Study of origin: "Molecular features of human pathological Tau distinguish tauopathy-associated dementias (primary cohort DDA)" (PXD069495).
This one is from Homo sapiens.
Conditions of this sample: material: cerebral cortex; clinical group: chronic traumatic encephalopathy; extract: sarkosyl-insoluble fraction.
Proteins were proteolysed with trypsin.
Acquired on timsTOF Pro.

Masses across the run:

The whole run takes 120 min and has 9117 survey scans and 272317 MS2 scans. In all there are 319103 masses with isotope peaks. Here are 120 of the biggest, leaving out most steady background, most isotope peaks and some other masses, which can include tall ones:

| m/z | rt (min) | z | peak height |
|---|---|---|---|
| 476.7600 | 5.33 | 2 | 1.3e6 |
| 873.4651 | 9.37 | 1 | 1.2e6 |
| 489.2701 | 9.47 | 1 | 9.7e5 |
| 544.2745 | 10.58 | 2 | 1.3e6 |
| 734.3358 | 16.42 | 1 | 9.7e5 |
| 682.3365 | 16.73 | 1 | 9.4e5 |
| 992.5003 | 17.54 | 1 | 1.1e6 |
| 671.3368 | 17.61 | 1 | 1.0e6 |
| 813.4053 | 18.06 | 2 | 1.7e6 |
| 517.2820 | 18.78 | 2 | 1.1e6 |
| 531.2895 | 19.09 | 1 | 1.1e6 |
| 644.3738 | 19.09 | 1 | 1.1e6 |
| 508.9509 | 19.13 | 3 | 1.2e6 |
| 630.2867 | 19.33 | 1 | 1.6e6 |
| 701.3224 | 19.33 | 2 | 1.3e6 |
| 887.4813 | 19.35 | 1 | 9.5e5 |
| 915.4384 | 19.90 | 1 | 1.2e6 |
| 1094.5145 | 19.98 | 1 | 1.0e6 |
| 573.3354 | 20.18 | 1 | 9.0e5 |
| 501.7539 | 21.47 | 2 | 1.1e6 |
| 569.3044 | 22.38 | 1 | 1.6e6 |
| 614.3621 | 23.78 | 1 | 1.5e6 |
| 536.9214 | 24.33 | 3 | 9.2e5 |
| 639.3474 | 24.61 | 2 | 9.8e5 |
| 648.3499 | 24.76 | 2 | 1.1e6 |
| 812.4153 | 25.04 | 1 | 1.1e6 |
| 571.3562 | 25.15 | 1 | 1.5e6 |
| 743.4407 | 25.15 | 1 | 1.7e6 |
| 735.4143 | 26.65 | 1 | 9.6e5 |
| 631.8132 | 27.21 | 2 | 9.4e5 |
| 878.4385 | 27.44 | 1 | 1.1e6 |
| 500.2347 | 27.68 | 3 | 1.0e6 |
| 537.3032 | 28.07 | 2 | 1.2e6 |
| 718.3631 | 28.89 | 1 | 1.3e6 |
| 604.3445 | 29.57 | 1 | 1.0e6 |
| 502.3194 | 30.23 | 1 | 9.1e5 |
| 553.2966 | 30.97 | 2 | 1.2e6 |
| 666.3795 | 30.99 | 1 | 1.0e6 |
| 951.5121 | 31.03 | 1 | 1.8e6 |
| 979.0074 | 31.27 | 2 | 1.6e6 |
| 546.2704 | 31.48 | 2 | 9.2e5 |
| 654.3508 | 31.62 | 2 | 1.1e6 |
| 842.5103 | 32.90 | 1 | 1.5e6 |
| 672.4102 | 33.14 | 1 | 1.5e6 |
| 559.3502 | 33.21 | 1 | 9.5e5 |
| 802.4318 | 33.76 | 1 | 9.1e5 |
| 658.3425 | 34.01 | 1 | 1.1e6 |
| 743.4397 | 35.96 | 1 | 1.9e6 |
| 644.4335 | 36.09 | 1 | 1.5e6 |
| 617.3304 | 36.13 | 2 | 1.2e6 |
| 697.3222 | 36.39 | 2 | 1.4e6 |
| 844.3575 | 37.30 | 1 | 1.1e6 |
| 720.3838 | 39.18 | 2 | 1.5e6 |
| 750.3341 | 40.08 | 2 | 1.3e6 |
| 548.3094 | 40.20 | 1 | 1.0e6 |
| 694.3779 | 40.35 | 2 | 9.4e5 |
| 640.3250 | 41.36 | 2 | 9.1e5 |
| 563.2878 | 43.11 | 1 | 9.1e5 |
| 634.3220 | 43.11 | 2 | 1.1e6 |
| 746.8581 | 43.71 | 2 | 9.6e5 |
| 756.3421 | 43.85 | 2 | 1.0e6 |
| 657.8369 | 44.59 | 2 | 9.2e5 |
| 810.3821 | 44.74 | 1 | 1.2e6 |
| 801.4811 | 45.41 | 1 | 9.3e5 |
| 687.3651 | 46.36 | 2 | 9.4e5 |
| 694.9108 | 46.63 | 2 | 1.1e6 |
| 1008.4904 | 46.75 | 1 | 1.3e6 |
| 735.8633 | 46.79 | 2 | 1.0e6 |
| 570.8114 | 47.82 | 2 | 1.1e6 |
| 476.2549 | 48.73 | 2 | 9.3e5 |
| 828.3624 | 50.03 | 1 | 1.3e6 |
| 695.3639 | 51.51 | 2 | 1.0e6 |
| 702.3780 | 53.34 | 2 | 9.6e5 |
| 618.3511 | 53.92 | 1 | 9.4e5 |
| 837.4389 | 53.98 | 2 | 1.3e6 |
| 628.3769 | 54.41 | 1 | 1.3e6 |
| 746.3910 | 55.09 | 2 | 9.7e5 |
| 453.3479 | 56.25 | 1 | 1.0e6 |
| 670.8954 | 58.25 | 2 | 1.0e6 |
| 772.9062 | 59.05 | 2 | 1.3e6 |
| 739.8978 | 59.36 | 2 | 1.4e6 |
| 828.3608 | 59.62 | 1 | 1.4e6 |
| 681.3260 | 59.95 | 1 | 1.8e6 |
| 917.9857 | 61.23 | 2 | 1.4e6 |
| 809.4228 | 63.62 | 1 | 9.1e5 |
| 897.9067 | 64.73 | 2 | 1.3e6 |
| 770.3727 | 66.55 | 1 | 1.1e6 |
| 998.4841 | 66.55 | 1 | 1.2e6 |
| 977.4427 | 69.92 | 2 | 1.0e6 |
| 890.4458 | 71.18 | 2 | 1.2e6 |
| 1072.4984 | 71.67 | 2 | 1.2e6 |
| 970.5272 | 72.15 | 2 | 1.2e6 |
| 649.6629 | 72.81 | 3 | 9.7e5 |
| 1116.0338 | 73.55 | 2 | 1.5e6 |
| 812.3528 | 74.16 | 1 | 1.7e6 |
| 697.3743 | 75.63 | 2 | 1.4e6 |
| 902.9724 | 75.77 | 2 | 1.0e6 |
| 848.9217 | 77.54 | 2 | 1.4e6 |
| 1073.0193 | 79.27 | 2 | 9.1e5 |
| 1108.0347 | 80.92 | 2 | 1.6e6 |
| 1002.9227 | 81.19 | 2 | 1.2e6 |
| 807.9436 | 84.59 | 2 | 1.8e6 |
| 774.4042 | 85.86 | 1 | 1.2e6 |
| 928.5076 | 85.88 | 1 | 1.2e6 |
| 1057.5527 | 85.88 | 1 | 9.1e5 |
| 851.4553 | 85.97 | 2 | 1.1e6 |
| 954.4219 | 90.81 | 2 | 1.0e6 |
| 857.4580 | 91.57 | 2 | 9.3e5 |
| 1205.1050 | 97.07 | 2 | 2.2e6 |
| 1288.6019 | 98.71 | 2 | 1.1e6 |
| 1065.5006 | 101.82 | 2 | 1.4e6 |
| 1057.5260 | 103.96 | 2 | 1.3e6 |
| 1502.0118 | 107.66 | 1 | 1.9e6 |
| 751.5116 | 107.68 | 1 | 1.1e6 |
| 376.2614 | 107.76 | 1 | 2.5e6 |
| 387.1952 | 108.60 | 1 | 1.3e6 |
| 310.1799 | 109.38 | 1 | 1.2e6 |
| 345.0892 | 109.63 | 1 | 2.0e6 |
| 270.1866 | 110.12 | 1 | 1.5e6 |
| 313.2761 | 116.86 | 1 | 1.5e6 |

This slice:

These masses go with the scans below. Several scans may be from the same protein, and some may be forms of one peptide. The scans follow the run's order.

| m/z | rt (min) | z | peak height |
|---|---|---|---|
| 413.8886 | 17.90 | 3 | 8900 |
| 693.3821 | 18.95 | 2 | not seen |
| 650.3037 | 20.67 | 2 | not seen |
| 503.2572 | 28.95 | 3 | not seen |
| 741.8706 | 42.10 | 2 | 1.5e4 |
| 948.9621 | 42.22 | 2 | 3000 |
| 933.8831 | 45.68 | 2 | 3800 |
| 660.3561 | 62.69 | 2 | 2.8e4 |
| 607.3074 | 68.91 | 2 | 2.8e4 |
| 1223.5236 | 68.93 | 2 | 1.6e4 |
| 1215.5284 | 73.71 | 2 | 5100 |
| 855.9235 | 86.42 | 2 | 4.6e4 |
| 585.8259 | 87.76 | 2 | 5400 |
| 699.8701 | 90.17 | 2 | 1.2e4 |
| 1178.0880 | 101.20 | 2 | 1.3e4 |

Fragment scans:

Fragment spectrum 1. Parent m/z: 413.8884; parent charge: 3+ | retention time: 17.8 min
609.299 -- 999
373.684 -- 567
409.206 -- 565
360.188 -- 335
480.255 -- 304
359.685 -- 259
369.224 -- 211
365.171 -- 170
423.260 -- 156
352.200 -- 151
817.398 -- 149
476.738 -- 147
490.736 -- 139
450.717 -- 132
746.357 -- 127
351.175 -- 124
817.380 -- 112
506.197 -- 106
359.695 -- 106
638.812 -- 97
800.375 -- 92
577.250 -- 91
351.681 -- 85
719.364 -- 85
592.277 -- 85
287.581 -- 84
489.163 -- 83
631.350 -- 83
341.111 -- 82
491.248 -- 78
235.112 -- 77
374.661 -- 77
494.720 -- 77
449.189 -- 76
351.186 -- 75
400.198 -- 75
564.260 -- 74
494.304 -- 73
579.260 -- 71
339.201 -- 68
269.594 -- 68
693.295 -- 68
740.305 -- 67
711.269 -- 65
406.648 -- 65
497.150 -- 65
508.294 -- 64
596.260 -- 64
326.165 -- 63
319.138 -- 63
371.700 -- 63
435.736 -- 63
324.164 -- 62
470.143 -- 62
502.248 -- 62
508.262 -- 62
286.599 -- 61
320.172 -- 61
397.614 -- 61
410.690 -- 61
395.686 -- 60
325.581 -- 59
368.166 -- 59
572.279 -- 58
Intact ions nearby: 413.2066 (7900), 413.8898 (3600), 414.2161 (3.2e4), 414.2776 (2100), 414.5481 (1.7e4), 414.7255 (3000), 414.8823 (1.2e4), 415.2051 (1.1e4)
Likeliest peptide: QLQQE(-18.01)HAYLK - fairly high
Protein: Misshapen-like kinase 1 (MINK1, Q8N4C8)
Assigned peaks:
y3 +YLK	423.26
y4 +A	494.30
y5 +H	631.35
y6++ +E(-18.01)	371.70
b5	609.30
b6 +H	746.36
b6++	373.68
b7 +A	817.40
b7++	409.21
b8++ +Y	490.74
y8-NH3++	491.25
b3-H2O	352.20
b4-H2O	480.26
b5-NH3	592.28
b6-NH3++	365.17
b7-NH3	800.38
b7-H2O++	400.20

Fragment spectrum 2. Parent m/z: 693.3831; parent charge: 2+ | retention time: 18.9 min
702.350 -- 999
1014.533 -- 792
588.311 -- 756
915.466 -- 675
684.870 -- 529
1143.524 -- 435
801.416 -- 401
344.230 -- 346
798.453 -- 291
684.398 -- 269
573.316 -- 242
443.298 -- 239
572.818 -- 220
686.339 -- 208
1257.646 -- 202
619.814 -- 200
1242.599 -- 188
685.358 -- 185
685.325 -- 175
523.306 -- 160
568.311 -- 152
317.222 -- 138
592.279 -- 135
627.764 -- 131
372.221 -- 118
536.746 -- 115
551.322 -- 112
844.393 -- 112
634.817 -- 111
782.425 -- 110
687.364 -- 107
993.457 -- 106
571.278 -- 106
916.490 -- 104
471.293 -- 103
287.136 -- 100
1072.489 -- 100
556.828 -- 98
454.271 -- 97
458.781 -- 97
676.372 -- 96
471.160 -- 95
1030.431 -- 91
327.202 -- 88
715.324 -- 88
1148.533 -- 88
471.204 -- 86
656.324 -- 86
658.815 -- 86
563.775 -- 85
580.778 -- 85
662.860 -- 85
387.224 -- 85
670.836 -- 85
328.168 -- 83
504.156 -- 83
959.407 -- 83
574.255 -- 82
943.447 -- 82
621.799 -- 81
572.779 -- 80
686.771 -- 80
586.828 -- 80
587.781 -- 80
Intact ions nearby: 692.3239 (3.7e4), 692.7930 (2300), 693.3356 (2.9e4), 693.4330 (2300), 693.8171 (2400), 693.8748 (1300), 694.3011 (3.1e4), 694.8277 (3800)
Likeliest peptide: KGSVVNVNPTNTR - high
Protein: Misshapen-like kinase 1 (MINK1, Q8N4C8) (or a close relative)
Assigned peaks:
y5	588.31
y6 +N	702.35
y7 +V	801.42
y8 +N	915.47
y9 +V	1014.53
y12 +GSV	1257.65
b4	372.22
b5 +V	471.29
b7 +NV	684.40
b8 +N	798.45
y5-NH3	571.28
y6-NH3	685.33
b5-NH3	454.27
b6-NH3	568.31
a4	344.23
a5	443.30
p-NH3++	684.87

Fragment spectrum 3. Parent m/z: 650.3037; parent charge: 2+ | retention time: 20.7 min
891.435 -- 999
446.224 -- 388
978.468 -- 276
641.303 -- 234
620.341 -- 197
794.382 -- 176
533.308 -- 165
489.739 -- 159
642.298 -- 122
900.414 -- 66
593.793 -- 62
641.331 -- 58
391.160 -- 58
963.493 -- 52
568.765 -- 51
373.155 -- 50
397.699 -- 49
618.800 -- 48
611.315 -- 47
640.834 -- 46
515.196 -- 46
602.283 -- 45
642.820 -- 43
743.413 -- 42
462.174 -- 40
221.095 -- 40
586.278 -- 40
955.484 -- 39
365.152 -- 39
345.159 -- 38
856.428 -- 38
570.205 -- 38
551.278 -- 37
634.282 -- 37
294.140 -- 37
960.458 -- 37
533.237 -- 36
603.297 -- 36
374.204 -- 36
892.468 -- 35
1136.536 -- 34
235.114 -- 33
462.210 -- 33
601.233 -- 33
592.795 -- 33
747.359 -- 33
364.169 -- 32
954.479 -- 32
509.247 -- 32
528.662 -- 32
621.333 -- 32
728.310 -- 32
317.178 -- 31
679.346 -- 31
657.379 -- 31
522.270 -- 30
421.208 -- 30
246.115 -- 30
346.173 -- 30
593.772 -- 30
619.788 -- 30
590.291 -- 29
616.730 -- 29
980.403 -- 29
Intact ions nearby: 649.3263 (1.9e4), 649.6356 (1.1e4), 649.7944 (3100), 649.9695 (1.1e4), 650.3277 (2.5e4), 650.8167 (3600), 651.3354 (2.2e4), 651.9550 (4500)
Likeliest peptide: YGTSPC(+71.04)SSAVTR - high
Protein: Segment polarity protein dishevelled homolog DVL-1 (DVL1, O14640)
Assigned peaks:
y5	533.31
y6 +S	620.34
y7 +C(+71.04)	794.38
y7++	397.70
y8 +P	891.44
y8++	446.22
y9 +S	978.47
y9++	489.74
y11 +GT	1136.54
y11++	568.77
b2 +YG	221.10
y9-H2O	960.46
b4-H2O	391.16
a3	294.14
p-H2O++	641.30

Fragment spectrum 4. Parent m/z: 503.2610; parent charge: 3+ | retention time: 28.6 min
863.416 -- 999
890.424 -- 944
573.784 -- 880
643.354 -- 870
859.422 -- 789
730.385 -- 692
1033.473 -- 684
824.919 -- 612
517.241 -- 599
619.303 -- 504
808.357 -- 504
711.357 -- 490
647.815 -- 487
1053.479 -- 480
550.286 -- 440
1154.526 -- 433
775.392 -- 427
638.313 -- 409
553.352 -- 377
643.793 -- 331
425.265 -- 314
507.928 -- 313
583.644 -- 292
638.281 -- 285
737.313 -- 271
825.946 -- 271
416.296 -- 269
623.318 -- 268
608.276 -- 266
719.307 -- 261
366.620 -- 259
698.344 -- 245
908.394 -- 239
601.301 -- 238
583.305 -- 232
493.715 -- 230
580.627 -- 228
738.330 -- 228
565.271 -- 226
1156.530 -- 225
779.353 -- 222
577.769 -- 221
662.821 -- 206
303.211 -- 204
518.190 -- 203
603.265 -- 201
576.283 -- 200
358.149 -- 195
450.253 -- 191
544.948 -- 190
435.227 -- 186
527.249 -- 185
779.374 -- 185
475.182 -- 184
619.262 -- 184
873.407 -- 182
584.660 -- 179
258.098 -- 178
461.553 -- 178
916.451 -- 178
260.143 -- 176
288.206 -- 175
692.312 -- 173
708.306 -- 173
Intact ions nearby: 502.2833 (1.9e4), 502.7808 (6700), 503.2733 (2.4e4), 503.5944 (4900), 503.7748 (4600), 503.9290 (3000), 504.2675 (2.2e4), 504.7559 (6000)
Likeliest peptide: YVVLC(+71.04)ESPQDKR - high
Protein: TBC1 domain family member 15 (TBC1D15, Q8TC07)
Assigned peaks:
y2 +KR	303.21
y5 +PQD	643.35
y6 +S	730.39
y7 +E	859.42
y8 +C(+71.04)	1033.47
y8++	517.24
y9++ +L	573.78
y10++ +V	623.32
y9-NH3++	565.27

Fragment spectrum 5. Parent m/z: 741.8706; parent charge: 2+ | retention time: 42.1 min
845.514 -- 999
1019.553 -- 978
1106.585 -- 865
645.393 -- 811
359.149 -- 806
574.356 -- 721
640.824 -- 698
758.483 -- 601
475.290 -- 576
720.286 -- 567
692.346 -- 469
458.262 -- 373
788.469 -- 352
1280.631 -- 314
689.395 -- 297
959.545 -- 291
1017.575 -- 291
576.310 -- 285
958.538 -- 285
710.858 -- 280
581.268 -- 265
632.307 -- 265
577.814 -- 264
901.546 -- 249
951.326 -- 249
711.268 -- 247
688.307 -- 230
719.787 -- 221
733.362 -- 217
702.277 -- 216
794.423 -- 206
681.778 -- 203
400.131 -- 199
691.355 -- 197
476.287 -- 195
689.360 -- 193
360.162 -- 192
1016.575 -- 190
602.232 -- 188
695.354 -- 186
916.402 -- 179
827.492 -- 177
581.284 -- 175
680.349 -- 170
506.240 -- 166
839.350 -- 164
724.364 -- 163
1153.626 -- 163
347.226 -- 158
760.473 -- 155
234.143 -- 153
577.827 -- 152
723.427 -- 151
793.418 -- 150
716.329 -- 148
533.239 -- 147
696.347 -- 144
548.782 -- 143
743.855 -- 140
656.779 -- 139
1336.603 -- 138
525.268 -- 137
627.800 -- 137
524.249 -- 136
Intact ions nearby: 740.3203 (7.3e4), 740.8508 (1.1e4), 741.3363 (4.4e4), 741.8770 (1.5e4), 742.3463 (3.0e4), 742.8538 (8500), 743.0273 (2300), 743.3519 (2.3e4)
Likeliest peptide: TTC(+71.04)SC(+71.04)SLAVQLSK - high
Protein: ATPase GET3 (GET3, O43681)
Assigned peaks:
y2 +SK	234.14
y3 +L	347.23
y4 +Q	475.29
y5 +V	574.36
y6 +A	645.39
y7 +L	758.48
y8 +S	845.51
y9 +C(+71.04)	1019.55
y10 +S	1106.59
y11 +C(+71.04)	1280.63
y11++	640.82
y12++ +T	691.36
b12	1336.60
y4-NH3	458.26
y8-H2O	827.49
y11-NH3++	632.31
p-NH3++	733.36
Likely also present: SQIHDIVLVGGSTR (2+, m/z 741.41): y6 576.31, b5 581.27, y7 689.40, b7 793.42, y9 901.55, y10 1016.58, y11 1153.63

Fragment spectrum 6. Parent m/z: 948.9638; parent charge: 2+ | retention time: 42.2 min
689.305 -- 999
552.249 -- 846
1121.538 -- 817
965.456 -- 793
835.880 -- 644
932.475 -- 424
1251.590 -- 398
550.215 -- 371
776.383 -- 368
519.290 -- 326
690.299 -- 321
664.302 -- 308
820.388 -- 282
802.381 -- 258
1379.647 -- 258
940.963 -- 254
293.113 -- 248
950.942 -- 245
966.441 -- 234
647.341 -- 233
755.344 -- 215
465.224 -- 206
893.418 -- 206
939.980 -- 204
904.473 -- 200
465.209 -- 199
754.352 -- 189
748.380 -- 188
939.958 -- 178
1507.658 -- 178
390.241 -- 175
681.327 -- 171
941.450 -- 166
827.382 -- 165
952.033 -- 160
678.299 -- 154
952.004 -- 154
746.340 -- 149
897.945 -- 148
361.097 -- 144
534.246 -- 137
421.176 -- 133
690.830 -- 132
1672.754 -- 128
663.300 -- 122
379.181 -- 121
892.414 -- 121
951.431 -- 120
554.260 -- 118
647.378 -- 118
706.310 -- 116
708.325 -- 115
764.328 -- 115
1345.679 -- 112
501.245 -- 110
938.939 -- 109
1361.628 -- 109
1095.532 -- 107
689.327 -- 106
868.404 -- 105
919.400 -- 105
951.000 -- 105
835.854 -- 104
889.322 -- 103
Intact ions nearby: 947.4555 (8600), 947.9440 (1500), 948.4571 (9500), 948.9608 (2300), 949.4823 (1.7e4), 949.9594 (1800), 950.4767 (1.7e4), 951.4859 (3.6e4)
Likeliest peptide: IIYEQEGVYIHSSC(+71.04)GK - high
Protein: TBC1 domain family member 15 (TBC1D15, Q8TC07)
Assigned peaks:
y4	465.21
y5 +S	552.25
y6 +H	689.31
y7 +I	802.38
y8 +Y	965.46
y10 +GV	1121.54
y13 +EQE	1507.66
y13++	754.35
y14++ +Y	835.88
y15++ +I	892.41
b3 +IIY	390.24
b4 +E	519.29
b5 +Q	647.34
b6 +E	776.38
b8 +GV	932.48
b9 +Y	1095.53
b11 +IH	1345.68
y12-NH3	1361.63
a8	904.47
p-H2O++	939.96
internal YE	293.11
internal YIHS	501.25
internal YEQE	550.22

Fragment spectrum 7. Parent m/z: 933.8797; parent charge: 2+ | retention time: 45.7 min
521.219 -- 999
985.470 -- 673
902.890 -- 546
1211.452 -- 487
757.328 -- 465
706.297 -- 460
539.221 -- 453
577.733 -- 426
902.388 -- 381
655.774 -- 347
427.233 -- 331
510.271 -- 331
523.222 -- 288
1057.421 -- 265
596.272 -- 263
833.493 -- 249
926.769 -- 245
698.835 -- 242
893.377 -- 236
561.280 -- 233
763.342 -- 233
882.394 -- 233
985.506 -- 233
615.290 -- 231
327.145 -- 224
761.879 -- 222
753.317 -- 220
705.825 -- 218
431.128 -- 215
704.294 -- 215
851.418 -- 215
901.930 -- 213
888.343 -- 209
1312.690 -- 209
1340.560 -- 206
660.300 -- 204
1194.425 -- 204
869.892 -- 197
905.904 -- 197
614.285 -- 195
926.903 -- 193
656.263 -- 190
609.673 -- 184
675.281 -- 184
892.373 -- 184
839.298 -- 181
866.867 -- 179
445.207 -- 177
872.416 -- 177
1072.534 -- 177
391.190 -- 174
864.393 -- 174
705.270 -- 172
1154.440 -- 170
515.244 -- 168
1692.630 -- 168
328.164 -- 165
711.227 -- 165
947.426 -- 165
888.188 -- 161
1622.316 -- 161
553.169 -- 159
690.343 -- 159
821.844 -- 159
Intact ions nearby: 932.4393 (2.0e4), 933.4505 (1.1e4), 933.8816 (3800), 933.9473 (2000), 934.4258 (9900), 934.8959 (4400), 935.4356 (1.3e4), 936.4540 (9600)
Likeliest peptide: (-17.03)-QGWTTVGDM(+15.99)EGC(+71.04)GHYR - fairly high
Protein: Misshapen-like kinase 1 (MINK1, Q8N4C8)
Assigned peaks:
y5	706.30
y6 +G	763.34
y7 +E	892.37
y9 +DM(+15.99)	1154.44
y9++	577.73
y10 +G	1211.45
y11++ +V	655.77
b15	1692.63
y4-NH3	515.24
y10-NH3	1194.43
b5-H2O	539.22
a3	327.15

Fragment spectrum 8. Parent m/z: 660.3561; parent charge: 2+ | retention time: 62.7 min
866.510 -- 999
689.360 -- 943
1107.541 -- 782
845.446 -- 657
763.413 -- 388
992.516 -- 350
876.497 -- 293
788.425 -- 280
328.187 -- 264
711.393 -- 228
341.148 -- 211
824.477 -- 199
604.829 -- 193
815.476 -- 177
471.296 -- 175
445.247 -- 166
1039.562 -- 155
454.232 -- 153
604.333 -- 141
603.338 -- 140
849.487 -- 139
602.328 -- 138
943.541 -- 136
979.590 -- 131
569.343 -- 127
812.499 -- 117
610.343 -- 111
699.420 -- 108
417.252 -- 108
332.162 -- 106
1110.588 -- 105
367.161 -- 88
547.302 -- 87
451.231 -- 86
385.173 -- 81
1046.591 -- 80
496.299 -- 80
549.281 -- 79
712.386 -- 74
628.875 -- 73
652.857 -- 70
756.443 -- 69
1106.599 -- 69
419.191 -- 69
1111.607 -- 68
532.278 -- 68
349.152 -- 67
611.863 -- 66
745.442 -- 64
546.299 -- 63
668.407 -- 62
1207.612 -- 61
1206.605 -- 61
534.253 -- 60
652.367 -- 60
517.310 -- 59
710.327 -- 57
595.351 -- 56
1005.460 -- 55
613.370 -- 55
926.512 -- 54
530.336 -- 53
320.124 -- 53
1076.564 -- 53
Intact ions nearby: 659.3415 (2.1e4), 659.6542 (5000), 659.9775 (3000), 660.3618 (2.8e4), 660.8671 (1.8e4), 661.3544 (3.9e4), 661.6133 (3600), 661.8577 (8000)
Likeliest peptide: LVDFGVSAQLDR - high
Protein: Misshapen-like kinase 1 (MINK1, Q8N4C8) (or a close relative)
Assigned peaks:
y5	602.33
y6 +S	689.36
y7 +V	788.43
y8 +G	845.45
y9 +F	992.52
y10 +D	1107.54
y11 +V	1206.61
b3 +LVD	328.19
b5 +FG	532.28
internal DFG	320.12
internal VDFG	419.19
y11 M+1	1207.61

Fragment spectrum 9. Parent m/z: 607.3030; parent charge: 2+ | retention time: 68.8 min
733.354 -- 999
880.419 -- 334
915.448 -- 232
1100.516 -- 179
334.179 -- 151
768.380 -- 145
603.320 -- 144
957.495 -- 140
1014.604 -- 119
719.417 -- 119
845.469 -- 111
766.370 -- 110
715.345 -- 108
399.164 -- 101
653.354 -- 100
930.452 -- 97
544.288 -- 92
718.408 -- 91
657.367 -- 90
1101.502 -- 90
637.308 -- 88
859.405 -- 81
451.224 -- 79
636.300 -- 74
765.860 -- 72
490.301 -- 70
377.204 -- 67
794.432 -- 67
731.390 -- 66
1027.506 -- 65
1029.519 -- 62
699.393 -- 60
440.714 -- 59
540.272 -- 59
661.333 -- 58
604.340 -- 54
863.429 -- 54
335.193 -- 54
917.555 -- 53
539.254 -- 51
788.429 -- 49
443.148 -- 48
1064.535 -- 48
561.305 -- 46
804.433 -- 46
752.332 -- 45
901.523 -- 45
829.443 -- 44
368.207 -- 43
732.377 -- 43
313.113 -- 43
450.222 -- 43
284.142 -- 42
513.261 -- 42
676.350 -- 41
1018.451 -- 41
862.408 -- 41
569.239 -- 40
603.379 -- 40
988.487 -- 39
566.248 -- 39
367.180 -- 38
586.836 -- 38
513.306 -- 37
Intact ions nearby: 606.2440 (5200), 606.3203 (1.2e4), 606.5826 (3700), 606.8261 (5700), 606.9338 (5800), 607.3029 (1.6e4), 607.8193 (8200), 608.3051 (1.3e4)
Likeliest peptide: LGYFPWDSTK - high
Protein: TBC1 domain family member 15 (TBC1D15, Q8TC07)
Assigned peaks:
y3 +STK	335.19
y4 +D	450.22
y5 +W	636.30
y6 +P	733.35
y6++	367.18
y7 +F	880.42
y7++	440.71
y9 +GY	1100.52
b3 +LGY	334.18
y6-H2O	715.35
y7-H2O	862.41

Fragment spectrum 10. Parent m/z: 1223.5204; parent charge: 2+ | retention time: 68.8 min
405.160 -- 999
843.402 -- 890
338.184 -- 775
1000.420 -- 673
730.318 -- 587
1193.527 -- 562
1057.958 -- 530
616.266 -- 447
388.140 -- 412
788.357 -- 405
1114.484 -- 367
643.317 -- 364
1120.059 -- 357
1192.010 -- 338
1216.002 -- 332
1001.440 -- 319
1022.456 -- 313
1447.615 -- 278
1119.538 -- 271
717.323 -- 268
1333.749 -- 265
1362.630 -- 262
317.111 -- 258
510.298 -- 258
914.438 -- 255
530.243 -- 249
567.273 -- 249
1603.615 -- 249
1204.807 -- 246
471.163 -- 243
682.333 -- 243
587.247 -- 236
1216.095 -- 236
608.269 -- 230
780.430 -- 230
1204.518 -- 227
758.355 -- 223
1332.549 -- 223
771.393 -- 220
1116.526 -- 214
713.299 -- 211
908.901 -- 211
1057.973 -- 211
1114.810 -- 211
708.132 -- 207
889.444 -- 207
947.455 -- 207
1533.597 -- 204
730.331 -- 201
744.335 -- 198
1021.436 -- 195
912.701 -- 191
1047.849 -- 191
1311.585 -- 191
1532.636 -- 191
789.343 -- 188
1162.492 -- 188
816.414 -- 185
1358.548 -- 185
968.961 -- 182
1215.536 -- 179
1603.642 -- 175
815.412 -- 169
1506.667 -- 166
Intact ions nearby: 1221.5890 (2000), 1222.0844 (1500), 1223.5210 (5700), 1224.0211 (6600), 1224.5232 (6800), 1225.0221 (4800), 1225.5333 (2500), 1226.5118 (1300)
Likeliest peptide: WM(+15.99)APEVIAC(+71.04)DENPDATYDYR - fairly high / W(+15.99)MAPEVIAC(+71.04)DENPDATYDYR - very low
Protein: Misshapen-like kinase 1 (MINK1, Q8N4C8) (or a close relative)
Assigned peaks under the best match:
y2 +YR	338.18
y4 +YD	616.27
y5 +T	717.32
y6 +A	788.36
y8 +PD	1000.42
y9 +N	1114.48
y11 +DE	1358.55
y13 +AC(+71.04)	1603.64
y17++	1021.44
b3 +WM(+15.99)A	405.16
b6 +PEV	730.32
b7 +I	843.40
b8 +A	914.44
b11 +C(+71.04)DE	1332.55
a7	815.41

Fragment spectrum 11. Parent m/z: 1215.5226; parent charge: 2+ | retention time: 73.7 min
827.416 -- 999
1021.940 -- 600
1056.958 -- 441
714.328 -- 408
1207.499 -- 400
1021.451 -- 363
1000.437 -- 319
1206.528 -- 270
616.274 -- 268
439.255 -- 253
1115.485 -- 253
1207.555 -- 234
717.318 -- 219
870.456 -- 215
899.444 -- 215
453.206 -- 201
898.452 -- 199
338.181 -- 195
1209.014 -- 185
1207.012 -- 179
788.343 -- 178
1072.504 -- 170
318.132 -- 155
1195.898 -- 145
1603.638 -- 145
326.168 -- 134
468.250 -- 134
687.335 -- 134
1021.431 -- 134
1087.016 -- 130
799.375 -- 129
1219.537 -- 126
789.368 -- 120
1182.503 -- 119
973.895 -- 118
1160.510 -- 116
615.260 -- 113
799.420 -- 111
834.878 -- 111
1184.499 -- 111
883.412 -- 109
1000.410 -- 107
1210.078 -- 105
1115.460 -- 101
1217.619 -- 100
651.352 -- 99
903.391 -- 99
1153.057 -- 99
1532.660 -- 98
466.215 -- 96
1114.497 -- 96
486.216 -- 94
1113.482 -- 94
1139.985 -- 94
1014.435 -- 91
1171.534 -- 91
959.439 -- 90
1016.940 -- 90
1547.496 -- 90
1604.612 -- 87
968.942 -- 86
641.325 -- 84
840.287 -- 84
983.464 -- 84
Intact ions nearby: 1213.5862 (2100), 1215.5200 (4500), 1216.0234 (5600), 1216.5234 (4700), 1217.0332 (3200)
Against scan 10, the neutral mass is about 16.00 Da lighter. The peaks in common include scan 10's y2, y4, y5, y6, y8, y9, y13 and y17++. Shifted by that mass: that scan's b6 to 714.33, b7 to 827.42, b8 to 898.45.
Likeliest peptide: WMAPEVIAC(+71.04)DENPDATYDYR - high
Protein: Misshapen-like kinase 1 (MINK1, Q8N4C8) (or a close relative)
Assigned peaks:
y2 +YR	338.18
y3 +D	453.21
y4 +Y	616.27
y5 +T	717.32
y6 +A	788.34
y7 +D	903.39
y8 +P	1000.44
y9 +N	1114.50
y13	1603.64
y17++	1021.45
y18++ +A	1056.96
b2 +WM	318.13
b4 +AP	486.22
b5 +E	615.26
b6 +V	714.33
b7 +I	827.42
b8 +A	898.45
b9 +C(+71.04)	1072.50
y19-H2O++	1113.48
a7	799.42
a8	870.46
p-H2O++	1206.53
p-NH3++	1207.01
internal PEVI	439.26

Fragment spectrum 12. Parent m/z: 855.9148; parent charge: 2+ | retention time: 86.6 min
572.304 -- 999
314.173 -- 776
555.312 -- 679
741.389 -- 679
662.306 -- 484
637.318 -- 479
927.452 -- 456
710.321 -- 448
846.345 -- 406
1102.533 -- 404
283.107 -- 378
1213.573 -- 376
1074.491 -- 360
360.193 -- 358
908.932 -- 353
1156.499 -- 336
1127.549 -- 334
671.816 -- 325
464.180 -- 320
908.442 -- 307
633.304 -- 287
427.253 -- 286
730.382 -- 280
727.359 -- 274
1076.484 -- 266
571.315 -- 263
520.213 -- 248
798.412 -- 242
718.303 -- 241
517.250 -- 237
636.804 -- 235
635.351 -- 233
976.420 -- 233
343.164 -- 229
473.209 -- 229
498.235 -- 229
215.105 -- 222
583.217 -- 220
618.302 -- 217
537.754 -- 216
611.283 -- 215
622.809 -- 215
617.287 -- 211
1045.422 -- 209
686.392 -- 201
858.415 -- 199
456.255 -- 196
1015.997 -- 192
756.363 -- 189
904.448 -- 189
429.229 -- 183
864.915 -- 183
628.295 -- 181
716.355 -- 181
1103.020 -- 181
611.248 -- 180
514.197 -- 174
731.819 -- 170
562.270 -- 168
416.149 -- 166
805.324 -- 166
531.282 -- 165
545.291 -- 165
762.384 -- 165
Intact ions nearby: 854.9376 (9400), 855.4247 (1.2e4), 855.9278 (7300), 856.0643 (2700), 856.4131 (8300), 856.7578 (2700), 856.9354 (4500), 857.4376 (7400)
Likeliest peptide: DVVLQWGEM(+15.99)PTSVAY - high
Protein: Misshapen-like kinase 1 (MINK1, Q8N4C8) (or a close relative)
Assigned peaks:
y6	637.32
y10	1156.50
b2 +DV	215.11
b3 +V	314.17
b4 +L	427.25
b5 +Q	555.31
b6 +W	741.39
b7 +G	798.41
b8 +E	927.45
b9 +M(+15.99)	1074.49

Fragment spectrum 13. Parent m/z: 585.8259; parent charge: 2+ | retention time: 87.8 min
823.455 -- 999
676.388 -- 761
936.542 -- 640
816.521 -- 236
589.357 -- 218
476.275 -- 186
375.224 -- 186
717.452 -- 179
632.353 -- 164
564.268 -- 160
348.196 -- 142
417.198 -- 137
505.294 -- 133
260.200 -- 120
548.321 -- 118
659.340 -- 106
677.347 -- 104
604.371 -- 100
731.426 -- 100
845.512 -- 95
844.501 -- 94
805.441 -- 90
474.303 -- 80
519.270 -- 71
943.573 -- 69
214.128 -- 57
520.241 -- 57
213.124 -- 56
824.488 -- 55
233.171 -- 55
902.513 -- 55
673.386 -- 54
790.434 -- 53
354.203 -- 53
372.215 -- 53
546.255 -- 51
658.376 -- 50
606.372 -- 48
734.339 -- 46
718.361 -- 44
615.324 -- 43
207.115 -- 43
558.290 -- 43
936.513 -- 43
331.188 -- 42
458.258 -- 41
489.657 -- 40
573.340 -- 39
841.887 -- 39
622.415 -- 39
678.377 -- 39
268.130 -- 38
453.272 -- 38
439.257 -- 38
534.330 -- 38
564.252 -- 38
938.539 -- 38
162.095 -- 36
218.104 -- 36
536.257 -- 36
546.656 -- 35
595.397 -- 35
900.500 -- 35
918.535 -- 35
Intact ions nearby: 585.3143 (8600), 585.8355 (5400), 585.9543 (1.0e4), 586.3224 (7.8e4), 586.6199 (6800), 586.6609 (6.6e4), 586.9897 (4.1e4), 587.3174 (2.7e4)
Likeliest peptide: SFLFSLTDLK - high
Protein: TBC1 domain family member 15 (TBC1D15, Q8TC07)
Assigned peaks:
y2 +LK	260.20
y3 +D	375.22
y4 +T	476.28
y5 +L	589.36
y6 +S	676.39
y7 +F	823.46
y8 +L	936.54
b3 +SFL	348.20
y4-H2O	458.26
y6-H2O	658.38
y7-H2O	805.44
y8-H2O	918.54
a2	207.12
internal SLTD	417.20

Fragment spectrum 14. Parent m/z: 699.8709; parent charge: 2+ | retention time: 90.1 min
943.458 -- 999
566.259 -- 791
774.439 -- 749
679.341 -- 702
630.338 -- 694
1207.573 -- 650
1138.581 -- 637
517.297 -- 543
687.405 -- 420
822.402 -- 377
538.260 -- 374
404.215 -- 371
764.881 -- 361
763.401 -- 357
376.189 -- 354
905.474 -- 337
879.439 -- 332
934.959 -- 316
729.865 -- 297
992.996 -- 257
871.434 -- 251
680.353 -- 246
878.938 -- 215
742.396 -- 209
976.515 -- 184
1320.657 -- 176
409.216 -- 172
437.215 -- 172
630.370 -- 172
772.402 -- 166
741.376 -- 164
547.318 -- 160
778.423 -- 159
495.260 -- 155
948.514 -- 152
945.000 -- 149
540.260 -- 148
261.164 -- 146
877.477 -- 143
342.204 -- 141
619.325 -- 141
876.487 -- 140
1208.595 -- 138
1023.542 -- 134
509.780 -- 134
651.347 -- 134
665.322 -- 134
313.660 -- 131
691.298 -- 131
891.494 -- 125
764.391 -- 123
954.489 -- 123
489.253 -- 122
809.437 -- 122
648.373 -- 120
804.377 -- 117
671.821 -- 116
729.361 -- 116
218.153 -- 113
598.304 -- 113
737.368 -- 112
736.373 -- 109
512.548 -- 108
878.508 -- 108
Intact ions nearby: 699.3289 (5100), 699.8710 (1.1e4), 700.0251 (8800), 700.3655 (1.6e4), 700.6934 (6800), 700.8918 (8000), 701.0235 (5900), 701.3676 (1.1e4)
Likeliest peptide: FIDFIDTC(+71.04)LIK - fairly high
Protein: Misshapen-like kinase 1 (MINK1, Q8N4C8)
Assigned peaks:
y4	547.32
y5 +T	648.37
y6 +D	763.40
y7 +I	876.49
y8 +F	1023.54
y9 +D	1138.58
b2 +FI	261.16
b3 +D	376.19
y5-H2O	630.37

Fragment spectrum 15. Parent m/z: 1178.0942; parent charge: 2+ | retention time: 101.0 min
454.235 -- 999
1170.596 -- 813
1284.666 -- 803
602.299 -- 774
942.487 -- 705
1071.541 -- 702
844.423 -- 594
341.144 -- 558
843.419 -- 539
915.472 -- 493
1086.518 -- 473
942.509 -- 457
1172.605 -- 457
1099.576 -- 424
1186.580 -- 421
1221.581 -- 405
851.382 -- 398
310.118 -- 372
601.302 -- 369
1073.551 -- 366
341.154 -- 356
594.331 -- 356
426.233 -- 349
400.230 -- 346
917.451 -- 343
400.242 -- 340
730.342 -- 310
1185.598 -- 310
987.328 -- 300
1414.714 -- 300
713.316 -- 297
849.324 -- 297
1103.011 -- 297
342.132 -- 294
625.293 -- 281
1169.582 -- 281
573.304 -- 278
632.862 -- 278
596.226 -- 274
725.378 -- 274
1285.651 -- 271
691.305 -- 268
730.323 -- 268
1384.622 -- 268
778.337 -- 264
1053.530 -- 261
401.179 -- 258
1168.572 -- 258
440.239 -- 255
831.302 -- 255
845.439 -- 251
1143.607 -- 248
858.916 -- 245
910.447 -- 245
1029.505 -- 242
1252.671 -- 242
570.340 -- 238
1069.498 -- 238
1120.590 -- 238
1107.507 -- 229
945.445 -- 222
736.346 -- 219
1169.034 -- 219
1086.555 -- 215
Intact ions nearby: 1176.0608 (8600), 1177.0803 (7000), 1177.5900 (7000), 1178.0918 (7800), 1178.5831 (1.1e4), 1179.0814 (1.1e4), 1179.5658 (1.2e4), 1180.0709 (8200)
Likeliest peptide: DPAGIFELVEVVGNGTYGQVYK - high
Protein: Misshapen-like kinase 1 (MINK1, Q8N4C8) (or a close relative)
Assigned peaks:
y5	594.33
y8 +GTY	915.47
y9 +N	1029.51
y10 +G	1086.52
y11 +V	1185.60
y12 +V	1284.67
y21++	1120.59
b4	341.14
b5 +I	454.24
b6 +F	601.30
b7 +E	730.34
b8 +L	843.42
b9 +V	942.49
b10 +E	1071.54
b11 +V	1170.60
y10-NH3	1069.50
y11-NH3	1168.57
b10-H2O	1053.53
a5	426.23
a6	573.30
p-NH3++	1169.58

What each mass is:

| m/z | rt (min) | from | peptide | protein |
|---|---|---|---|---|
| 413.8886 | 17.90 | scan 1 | QLQQE(-18.01)HAYLK | MINK1 |
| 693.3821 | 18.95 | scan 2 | KGSVVNVNPTNTR | MINK1 (or a close relative) |
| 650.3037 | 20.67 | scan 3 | YGTSPC(+71.04)SSAVTR | DVL1 |
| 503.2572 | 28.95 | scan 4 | YVVLC(+71.04)ESPQDKR | TBC1D15 |
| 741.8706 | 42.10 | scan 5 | TTC(+71.04)SC(+71.04)SLAVQLSK | GET3 |
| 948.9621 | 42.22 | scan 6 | IIYEQEGVYIHSSC(+71.04)GK | TBC1D15 |
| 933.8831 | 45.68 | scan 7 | (-17.03)-QGWTTVGDM(+15.99)EGC(+71.04)GHYR | MINK1 |
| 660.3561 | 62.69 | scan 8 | LVDFGVSAQLDR | MINK1 (or a close relative) |
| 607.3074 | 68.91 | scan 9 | LGYFPWDSTK | TBC1D15 |
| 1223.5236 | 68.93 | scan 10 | WM(+15.99)APEVIAC(+71.04)DENPDATYDYR (site uncertain) | MINK1 (or a close relative) |
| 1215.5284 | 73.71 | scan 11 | WMAPEVIAC(+71.04)DENPDATYDYR | MINK1 (or a close relative) |
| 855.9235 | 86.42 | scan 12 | DVVLQWGEM(+15.99)PTSVAY | MINK1 (or a close relative) |
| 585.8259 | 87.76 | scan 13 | SFLFSLTDLK | TBC1D15 |
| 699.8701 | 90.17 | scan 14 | FIDFIDTC(+71.04)LIK | MINK1 |
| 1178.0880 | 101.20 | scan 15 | DPAGIFELVEVVGNGTYGQVYK | MINK1 (or a close relative) |

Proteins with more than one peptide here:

- Scans 1, 2, 7, 8, 10, 11, 12, 14 and 15: 8 peptides of Misshapen-like kinase 1 (MINK1, Q8N4C8). These scans cover residues 20-41, 169-180, 194-213, 262-272, 468-477, 991-1003, 1105-1120 and 1246-1260 of its 1332 residues. 5 of the peptides could also come from a close relative.
- Scans 4, 6, 9 and 13: 4 peptides of TBC1 domain family member 15 (TBC1D15, Q8TC07). These scans cover residues 11-26, 127-136, 180-191 and 360-369 of its 691 residues.